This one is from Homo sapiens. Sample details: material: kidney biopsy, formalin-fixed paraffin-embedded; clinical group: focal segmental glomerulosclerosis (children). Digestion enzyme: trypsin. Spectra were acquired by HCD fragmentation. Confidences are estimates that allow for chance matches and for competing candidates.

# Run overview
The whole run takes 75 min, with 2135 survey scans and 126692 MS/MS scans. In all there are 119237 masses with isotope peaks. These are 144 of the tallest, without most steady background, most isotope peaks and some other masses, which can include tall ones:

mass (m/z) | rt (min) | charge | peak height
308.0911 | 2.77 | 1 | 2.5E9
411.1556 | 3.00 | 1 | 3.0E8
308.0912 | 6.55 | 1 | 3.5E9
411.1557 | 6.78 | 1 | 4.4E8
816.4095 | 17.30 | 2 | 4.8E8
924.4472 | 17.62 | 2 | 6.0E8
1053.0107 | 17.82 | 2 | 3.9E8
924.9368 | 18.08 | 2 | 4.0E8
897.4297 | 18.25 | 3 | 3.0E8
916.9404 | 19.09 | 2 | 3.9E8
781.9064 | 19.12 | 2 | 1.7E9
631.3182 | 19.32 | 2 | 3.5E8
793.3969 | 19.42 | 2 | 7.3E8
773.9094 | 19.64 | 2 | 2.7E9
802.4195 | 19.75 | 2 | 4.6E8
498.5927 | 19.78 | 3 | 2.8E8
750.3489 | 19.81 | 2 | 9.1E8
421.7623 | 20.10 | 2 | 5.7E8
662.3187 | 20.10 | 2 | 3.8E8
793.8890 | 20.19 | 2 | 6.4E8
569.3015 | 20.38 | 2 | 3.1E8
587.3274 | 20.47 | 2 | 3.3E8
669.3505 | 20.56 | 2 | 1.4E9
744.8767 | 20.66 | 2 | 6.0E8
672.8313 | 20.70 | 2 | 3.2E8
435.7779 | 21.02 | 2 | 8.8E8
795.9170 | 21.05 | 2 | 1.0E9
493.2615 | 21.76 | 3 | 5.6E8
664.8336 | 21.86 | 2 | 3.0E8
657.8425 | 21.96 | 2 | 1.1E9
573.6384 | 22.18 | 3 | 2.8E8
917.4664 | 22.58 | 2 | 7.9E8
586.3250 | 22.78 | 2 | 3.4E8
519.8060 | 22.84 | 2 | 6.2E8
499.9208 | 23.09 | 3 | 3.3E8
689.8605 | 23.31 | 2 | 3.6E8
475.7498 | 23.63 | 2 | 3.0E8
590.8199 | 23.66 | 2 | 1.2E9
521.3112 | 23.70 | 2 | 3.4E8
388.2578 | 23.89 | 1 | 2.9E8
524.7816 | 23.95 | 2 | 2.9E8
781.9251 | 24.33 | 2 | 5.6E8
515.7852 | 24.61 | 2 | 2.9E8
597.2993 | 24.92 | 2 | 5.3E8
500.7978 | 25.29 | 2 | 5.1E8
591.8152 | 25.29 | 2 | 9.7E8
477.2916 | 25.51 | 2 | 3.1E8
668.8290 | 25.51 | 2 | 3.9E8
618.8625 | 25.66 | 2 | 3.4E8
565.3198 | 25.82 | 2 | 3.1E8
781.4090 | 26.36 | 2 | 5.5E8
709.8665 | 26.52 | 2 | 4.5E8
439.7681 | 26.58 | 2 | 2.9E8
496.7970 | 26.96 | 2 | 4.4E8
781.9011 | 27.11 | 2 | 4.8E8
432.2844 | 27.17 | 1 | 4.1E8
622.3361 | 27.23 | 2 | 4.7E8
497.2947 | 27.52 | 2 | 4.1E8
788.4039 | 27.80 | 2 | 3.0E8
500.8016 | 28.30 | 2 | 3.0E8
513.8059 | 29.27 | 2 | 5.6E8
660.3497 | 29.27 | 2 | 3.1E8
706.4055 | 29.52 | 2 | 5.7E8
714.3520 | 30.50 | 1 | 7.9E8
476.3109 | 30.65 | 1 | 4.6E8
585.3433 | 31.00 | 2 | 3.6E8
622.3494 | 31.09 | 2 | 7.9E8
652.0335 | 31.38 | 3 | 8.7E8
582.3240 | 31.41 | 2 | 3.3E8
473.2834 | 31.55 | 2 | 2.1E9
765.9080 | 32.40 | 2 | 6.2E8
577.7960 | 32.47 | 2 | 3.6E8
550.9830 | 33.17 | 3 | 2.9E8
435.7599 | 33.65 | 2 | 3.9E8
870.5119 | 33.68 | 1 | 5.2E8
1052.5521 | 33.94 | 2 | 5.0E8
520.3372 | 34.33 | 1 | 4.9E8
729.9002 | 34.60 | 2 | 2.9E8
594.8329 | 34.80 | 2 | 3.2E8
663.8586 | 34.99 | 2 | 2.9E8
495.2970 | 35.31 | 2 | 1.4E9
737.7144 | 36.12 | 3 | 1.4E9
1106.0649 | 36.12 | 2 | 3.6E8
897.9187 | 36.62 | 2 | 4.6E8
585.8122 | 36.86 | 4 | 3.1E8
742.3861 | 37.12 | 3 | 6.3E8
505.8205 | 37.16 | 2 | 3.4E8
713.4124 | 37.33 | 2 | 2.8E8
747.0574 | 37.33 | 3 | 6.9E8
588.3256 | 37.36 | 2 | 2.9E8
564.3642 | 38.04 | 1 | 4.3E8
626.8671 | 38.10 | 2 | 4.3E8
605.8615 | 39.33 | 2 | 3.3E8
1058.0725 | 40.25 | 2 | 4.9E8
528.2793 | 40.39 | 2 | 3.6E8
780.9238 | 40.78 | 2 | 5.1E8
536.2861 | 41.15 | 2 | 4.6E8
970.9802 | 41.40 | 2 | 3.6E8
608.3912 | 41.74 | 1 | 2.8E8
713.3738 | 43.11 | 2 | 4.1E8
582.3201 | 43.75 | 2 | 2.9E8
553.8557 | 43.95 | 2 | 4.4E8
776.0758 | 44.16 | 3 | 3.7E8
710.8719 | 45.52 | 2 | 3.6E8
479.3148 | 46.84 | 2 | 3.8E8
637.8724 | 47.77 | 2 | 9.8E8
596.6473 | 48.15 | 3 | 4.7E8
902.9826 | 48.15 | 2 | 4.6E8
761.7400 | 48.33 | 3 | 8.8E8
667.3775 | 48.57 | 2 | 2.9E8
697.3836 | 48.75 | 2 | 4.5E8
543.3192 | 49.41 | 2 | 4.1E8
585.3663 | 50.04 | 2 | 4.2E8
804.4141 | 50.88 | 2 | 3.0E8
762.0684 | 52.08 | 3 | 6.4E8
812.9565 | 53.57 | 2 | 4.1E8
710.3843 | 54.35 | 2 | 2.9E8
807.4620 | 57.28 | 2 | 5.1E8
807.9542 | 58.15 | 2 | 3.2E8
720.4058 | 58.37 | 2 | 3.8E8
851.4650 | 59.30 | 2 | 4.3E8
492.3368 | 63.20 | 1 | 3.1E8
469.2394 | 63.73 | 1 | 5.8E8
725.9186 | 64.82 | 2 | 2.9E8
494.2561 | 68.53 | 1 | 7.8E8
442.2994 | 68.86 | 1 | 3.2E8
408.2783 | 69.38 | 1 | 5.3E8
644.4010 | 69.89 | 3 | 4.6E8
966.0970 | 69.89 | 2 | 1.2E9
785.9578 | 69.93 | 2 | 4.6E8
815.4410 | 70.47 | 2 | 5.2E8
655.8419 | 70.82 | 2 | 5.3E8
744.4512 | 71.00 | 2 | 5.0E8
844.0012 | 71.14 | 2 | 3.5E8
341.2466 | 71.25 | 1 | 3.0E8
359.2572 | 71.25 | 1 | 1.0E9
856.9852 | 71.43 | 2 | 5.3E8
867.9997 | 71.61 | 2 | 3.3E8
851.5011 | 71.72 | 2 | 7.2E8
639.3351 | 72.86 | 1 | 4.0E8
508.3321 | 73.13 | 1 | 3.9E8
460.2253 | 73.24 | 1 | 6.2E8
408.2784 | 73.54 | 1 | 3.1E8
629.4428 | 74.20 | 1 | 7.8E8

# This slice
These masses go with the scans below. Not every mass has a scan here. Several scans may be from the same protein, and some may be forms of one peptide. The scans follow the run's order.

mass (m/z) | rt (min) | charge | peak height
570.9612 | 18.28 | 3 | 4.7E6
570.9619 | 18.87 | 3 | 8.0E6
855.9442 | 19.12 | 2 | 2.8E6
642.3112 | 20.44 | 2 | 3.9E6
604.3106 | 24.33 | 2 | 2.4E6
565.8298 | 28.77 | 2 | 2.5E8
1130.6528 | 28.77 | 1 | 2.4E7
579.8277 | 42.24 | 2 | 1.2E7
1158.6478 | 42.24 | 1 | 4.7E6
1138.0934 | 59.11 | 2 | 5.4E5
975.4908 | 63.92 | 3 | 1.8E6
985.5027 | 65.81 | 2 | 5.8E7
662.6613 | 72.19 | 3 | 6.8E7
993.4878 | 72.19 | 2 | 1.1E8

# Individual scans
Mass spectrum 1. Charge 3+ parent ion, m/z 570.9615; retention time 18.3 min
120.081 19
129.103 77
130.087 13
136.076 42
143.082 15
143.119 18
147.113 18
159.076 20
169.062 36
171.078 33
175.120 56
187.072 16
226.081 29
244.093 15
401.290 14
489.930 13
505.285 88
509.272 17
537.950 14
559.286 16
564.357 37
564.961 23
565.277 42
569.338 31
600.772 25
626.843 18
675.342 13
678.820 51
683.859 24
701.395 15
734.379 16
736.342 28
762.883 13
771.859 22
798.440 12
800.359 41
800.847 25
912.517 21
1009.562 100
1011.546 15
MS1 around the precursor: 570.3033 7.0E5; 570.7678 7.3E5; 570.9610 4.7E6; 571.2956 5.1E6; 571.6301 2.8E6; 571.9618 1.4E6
Matched peaks:
| m/z | ion |
|---|---|
| 175.120 | y1 +R |
| 401.290 | y3 +IL |
| 564.357 | y4 +Y |
| 912.517 | y8 |
| 1009.562 | y9 +P |
| 505.285 | y9^2 |
| 569.338 | y10^2 +K |
| 626.843 | y11^2 +D |
| 683.859 | y12^2 +N |
| 734.379 | y13^2 +T |
| 489.930 | y13^3 |
| 537.950 | y15^3 +SG |
| 187.072 | b2 +(fo)-AS |
| 244.093 | b3 +G |
| 675.342 | y12-NH3^2 |
| 169.062 | b2-H2O |
| 226.081 | b3-H2O |
| 159.076 | a2 |
| 564.961 | precursor-H2O^3 |
| 565.277 | precursor-NH3^3 |
| 136.076 | Imm-Y |
Ranking:
1. (fo)-ASGTNDKPGGPHYILR	85%

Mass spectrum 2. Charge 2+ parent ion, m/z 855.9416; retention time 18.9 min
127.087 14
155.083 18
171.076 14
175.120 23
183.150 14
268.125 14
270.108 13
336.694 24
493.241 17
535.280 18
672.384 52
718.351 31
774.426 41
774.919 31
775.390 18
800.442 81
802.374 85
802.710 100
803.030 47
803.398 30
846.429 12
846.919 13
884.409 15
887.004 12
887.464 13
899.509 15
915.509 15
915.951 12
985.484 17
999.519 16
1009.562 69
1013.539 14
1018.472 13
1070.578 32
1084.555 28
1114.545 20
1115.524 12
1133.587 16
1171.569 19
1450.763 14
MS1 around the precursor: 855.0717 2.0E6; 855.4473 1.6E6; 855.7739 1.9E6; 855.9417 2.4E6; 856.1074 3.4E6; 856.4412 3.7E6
Matched peaks:
| m/z | ion |
|---|---|
| 175.120 | y1 +R |
| 1009.562 | y9 |
| 1450.763 | y13-NH3 |
| 846.919 | precursor-H2O^2 |
Ranking:
1. (fo)-ASGTNDKPGGPHYILR	30%

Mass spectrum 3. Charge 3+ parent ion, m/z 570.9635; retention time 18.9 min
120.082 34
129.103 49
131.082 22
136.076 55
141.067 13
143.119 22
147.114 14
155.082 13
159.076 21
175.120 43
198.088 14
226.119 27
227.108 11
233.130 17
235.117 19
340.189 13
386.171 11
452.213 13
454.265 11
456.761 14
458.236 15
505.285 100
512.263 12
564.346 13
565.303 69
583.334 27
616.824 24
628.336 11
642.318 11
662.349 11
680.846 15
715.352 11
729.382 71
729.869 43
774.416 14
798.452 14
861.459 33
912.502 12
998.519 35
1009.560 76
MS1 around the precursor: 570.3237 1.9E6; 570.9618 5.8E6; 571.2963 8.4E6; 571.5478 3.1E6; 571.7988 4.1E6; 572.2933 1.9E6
Matched peaks:
| m/z | ion |
|---|---|
| 175.120 | y1 +R |
| 564.346 | y4 +YIL |
| 798.452 | y6 +PH |
| 912.502 | y8 +GG |
| 456.761 | y8^2 |
| 1009.560 | y9 +P |
| 505.285 | y9^2 |
| 583.334 | y10^2 +K(fo) |
| 159.076 | b2 +AS |
| 141.067 | b2-H2O |
| 198.088 | b3-H2O |
| 131.082 | a2 |
| 155.082 | internal-PG |
| 235.117 | internal-PH |
| 136.076 | Imm-Y |
Ranking:
1. ASGTNDK(fo)PGGPHYILR	40%

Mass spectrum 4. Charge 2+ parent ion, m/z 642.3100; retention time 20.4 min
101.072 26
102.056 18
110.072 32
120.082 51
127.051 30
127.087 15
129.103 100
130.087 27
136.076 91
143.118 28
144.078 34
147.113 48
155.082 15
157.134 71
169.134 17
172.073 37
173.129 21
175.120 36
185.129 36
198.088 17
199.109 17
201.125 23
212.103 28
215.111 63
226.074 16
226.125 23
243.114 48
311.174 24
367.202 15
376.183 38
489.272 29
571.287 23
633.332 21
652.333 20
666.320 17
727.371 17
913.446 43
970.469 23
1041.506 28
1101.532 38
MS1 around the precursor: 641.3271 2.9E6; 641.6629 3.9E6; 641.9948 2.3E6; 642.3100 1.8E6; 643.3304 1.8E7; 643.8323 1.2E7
Matched peaks:
| m/z | ion |
|---|---|
| 147.113 | y1 +K |
| 376.183 | y3 +ND |
| 489.272 | y4 +I |
| 652.333 | y5 +Y |
| 913.446 | y7 +NF |
| 970.469 | y8 +G |
| 1041.506 | y9 +A |
| 172.073 | b1 +(cam)-N |
| 243.114 | b2 +A |
| 129.103 | y1-H2O |
| 130.087 | y1-NH3 |
| 144.078 | a1 |
| 120.082 | Imm-F |
| 136.076 | Imm-Y |
Ranking:
1. (cam)-NAAGNFYINDK	85%

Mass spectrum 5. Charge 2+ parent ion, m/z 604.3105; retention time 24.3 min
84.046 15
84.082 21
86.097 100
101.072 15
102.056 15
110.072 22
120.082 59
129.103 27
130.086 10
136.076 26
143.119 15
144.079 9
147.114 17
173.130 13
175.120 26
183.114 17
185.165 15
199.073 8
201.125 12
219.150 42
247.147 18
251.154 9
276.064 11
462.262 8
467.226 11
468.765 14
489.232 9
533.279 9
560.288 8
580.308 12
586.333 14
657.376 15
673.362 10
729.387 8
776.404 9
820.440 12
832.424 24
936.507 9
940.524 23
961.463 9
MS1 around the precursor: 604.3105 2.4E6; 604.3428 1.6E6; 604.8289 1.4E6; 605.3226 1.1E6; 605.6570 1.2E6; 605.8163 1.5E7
Matched peaks:
| m/z | ion |
|---|---|
| 147.114 | y1 +K |
| 462.262 | y4 +VES |
| 832.424 | y7 +PC(cam)I |
| 961.463 | y8 +E |
| 247.147 | b2 +FV |
| 129.103 | y1-H2O |
| 130.086 | y1-NH3 |
| 219.150 | a2 |
| 84.046 | Imm-E-H2O |
| 84.082 | Imm-K-NH3 |
| 86.097 | Imm-L/I |
| 102.056 | Imm-E |
| 120.082 | Imm-F |
Ranking:
1. FVEPC(cam)IVESK	70%

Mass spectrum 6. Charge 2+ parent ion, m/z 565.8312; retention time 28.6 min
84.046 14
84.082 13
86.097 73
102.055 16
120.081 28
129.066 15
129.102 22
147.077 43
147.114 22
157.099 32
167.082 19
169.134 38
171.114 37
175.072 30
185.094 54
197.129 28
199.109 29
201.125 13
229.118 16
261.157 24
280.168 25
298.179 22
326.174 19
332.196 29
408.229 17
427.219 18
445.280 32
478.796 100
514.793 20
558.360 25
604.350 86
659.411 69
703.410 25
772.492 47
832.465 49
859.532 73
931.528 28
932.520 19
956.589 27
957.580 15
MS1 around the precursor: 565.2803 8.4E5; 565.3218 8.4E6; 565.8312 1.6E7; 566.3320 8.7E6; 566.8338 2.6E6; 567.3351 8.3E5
Matched peaks:
| m/z | ion |
|---|---|
| 147.114 | y1 +K |
| 261.157 | y3 +GG |
| 332.196 | y4 +A |
| 445.280 | y5 +L |
| 558.360 | y6 +I |
| 659.411 | y7 +T |
| 772.492 | y8 +L |
| 859.532 | y9 +S |
| 956.589 | y10 +P |
| 478.796 | y10^2 |
| 175.072 | b2 +SS |
| 129.102 | y1-H2O |
| 147.077 | a2 |
| 129.066 | internal-AG |
| 157.099 | internal-SP-CO |
| 167.082 | internal-SP-H2O |
| 185.094 | internal-SP |
| 201.125 | internal-SL |
| 280.168 | internal-PSL-H2O |
| 298.179 | internal-PSL |
| 84.082 | Imm-K-NH3 |
| 86.097 | Imm-L/I |
Ranking:
1. SSPSLTILAGGK	99%

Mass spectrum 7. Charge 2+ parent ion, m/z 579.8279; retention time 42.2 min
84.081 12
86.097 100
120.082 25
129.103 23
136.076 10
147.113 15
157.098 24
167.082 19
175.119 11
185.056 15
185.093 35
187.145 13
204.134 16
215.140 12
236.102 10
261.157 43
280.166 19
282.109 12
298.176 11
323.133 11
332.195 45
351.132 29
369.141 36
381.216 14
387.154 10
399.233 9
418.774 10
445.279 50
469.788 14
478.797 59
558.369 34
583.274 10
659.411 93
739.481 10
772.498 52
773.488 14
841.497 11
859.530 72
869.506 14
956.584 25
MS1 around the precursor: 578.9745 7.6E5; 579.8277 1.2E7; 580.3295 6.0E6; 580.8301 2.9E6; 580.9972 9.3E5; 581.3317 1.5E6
Compared with scan 6, this peptide measures about 27.99 Da heavier. Recurring here: scan 6's y4, y5, y6, y7, y8, y9, y10 and y10^2.
Matched peaks:
| m/z | ion |
|---|---|
| 147.113 | y1 +K |
| 204.134 | y2 +G |
| 261.157 | y3 +G |
| 332.195 | y4 +A |
| 445.279 | y5 +L |
| 558.369 | y6 +I |
| 659.411 | y7 +T |
| 772.498 | y8 +L |
| 859.530 | y9 +S |
| 956.584 | y10 +P |
| 478.797 | y10^2 |
| 387.154 | b4 |
| 129.103 | y1-H2O |
| 469.788 | y10-H2O^2 |
| 185.056 | b2-H2O |
| 282.109 | b3-H2O |
| 369.141 | b4-H2O |
| 583.274 | b6-H2O |
| 157.098 | internal-SP-CO |
| 167.082 | internal-SP-H2O |
| 185.093 | internal-SP |
| 187.145 | internal-LT-CO |
| 215.140 | internal-LT |
| 280.166 | internal-PSL-H2O |
| 298.176 | internal-PSL |
| 84.081 | Imm-K-NH3 |
| 86.097 | Imm-L/I |
Ranking:
1. (fo)-SSPSLTILAGGK	85%

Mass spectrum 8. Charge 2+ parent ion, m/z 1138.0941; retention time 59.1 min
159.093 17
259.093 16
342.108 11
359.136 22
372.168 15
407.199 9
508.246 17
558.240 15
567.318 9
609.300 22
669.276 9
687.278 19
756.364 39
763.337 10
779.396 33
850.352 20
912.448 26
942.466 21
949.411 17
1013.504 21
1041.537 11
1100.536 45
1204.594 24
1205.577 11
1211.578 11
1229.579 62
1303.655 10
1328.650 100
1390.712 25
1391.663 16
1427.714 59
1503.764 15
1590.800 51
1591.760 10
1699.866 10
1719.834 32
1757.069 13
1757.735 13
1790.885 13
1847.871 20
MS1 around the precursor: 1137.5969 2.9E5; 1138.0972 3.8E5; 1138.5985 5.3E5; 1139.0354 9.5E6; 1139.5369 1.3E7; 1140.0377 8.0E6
Matched peaks:
| m/z | ion |
|---|---|
| 567.318 | y4 |
| 779.396 | y6 +PD |
| 942.466 | y7 +Y |
| 1041.537 | y8 +V |
| 1204.594 | y9 +Y |
| 1303.655 | y10 +V |
| 1390.712 | y11 +S |
| 1503.764 | y12 +L |
| 1699.866 | y14 +PV |
| 259.093 | b2 +EE |
Ranking:
1. EEIFGPVLSVYVYPDDK(me)YK	65%
2. EEIFGPVLSVYVYPDD(me)KYK	20%
3. EEIFGPVLSVYVYPDDKYK(me)	5%
Localization is not certain.

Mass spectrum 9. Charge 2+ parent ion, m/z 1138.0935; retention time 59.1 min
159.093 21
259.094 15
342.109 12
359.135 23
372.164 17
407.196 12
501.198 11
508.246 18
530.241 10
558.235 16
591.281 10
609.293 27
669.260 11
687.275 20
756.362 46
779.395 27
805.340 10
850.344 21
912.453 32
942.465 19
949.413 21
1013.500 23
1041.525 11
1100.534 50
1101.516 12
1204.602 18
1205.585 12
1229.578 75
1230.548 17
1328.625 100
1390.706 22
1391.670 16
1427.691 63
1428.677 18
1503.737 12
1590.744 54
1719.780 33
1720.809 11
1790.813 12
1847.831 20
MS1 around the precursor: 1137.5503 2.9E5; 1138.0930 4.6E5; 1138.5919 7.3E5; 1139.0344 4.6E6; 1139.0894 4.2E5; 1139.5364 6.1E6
Matched peaks:
| m/z | ion |
|---|---|
| 779.395 | y6 |
| 942.465 | y7 +Y |
| 1041.525 | y8 +V |
| 1204.602 | y9 +Y |
| 1390.706 | y11 +SV |
| 259.094 | b2 +EE |
Ranking:
1. EEIFGPVLSVYVYPDDK(me)YK	25%
2. EEIFGPVLSVYVYPD(me)DKYK	5%
3. EEIFGPVLSVYVYPDD(me)KYK	5%
Localization is not certain.

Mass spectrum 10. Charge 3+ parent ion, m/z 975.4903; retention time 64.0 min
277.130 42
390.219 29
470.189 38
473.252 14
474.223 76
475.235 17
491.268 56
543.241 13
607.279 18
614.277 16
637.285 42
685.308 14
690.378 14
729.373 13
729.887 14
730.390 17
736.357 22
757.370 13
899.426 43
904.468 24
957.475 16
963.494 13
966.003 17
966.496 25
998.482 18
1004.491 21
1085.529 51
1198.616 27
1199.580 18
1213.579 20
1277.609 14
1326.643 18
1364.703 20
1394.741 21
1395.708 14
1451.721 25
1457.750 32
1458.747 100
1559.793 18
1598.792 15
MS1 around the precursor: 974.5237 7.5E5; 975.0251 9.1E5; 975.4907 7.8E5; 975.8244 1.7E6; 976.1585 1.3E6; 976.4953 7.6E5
Matched peaks:
| m/z | ion |
|---|---|
| 474.223 | y4 |
| 637.285 | y5 +Y |
| 736.357 | y6 +V |
| 899.426 | y7 +Y |
| 998.482 | y8 +V |
| 1085.529 | y9 +S |
| 1198.616 | y10 +L |
| 1394.741 | y12 +PV |
| 1451.721 | y13 +G |
| 1598.792 | y14 +F |
| 470.189 | b4 |
| 607.279 | b10^2 |
| 1326.643 | b11 +I |
| 1004.491 | b18-H2O^2 |
Ranking:
1. DPQEPIM(ox)KEEIFGPVLSVYVYPDDK	99%

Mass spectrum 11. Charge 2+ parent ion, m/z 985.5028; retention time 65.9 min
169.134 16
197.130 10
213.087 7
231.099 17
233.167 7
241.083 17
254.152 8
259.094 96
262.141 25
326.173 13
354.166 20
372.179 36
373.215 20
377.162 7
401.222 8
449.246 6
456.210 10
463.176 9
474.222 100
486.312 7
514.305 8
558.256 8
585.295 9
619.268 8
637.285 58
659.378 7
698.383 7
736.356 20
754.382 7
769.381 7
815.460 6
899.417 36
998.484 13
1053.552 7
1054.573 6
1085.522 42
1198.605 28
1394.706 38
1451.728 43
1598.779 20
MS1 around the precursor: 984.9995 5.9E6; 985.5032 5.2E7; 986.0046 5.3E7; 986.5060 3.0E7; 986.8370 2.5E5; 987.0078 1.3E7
Relative to scan 10, the neutral mass is about 954.46 Da lighter. The peaks in common include that scan's y4, y5, y6, y7, y8, y9 and y10. Moved by the same mass: that scan's b11 to 372.179 (b3 here).
Matched peaks:
| m/z | ion |
|---|---|
| 262.141 | y2 +DK |
| 377.162 | y3 +D |
| 474.222 | y4 +P |
| 637.285 | y5 +Y |
| 736.356 | y6 +V |
| 899.417 | y7 +Y |
| 998.484 | y8 +V |
| 1085.522 | y9 +S |
| 1198.605 | y10 +L |
| 259.094 | b2 +EE |
| 372.179 | b3 +I |
| 456.210 | y4-H2O |
| 619.268 | y5-H2O |
| 241.083 | b2-H2O |
| 354.166 | b3-H2O |
| 558.256 | b5-H2O |
| 754.382 | b7-H2O |
| 1053.552 | b10-H2O |
| 231.099 | a2 |
| 169.134 | internal-PV-CO |
| 197.130 | internal-PV |
| 213.087 | internal-PD |
| 254.152 | internal-GPV |
| 401.222 | internal-FGPV |
| 659.378 | internal-PVLSVY |
Ranking:
1. EEIFGPVLSVYVYPDDK	99%

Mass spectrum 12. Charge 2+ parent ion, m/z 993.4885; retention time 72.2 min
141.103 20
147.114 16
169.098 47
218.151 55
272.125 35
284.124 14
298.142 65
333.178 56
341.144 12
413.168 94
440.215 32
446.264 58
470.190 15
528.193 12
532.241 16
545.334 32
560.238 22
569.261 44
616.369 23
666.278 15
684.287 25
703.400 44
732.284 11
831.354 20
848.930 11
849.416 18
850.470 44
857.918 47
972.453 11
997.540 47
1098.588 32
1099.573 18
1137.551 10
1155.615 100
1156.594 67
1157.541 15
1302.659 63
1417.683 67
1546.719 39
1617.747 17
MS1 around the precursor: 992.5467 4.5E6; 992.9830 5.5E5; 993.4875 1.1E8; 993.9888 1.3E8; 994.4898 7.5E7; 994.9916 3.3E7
Matched peaks:
| m/z | ion |
|---|---|
| 147.114 | y1 +K |
| 218.151 | y2 +A |
| 333.178 | y3 +D |
| 446.264 | y4 +I |
| 545.334 | y5 +V |
| 616.369 | y6 +A |
| 703.400 | y7 +S |
| 850.470 | y8 +F |
| 997.540 | y9 +F |
| 1098.588 | y10 +T |
| 1155.615 | y11 +G |
| 857.918 | y16^2 |
| 272.125 | b3 +VGD |
| 440.215 | b5 +PA |
| 569.261 | b6 +E |
| 684.287 | b7 +D |
| 831.354 | b8 +F |
| 849.416 | y16-NH3^2 |
| 666.278 | b7-H2O |
| 141.103 | internal-PA-CO |
| 169.098 | internal-PA |
| 284.124 | internal-DPA |
| 298.142 | internal-PAE |
| 341.144 | internal-GDPA |
| 413.168 | internal-DPAE |
| 560.238 | internal-PAEDF |
Ranking:
1. VGDPAEDFGTFFSAVIDAK	99%

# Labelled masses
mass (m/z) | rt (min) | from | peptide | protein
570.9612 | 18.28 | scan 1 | (fo)-ASGTNDKPGGPHYILR | ALDH4A1
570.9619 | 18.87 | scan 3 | ASGTNDK(fo)PGGPHYILR (only a guess) | ALDH4A1, if the peptide is right
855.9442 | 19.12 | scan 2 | (fo)-ASGTNDKPGGPHYILR (only a guess) | ALDH4A1, if the peptide is right
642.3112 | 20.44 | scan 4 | (cam)-NAAGNFYINDK | ALDH4A1
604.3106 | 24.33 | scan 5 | FVEPC(cam)IVESK (uncertain) | ALDH4A1, if the peptide is right
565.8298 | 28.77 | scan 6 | SSPSLTILAGGK | ALDH4A1
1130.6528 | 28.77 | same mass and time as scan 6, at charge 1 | SSPSLTILAGGK | ALDH4A1
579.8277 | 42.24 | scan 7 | (fo)-SSPSLTILAGGK | ALDH4A1
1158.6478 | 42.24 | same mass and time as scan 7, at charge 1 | (fo)-SSPSLTILAGGK | ALDH4A1
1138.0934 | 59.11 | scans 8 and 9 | EEIFGPVLSVYVYPDDK(me)YK (site uncertain) | ALDH4A1
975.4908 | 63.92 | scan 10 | DPQEPIM(ox)KEEIFGPVLSVYVYPDDK | ALDH4A1
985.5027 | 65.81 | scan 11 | EEIFGPVLSVYVYPDDK | ALDH4A1
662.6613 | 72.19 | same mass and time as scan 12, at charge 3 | VGDPAEDFGTFFSAVIDAK | ALDH4A1
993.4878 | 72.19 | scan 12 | VGDPAEDFGTFFSAVIDAK | ALDH4A1

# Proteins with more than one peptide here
- Scans 1, 4, 6, 7, 8, 10, 11 and 12: 7 peptides of Delta-1-pyrroline-5-carboxylate dehydrogenase, mitochondrial (ALDH4A1, P30038). These scans cover residues 377-395, 409-420, 438-464, 499-509 and 525-540 of its 563 residues. Scans 2, 3, 5 and 9 may belong here too.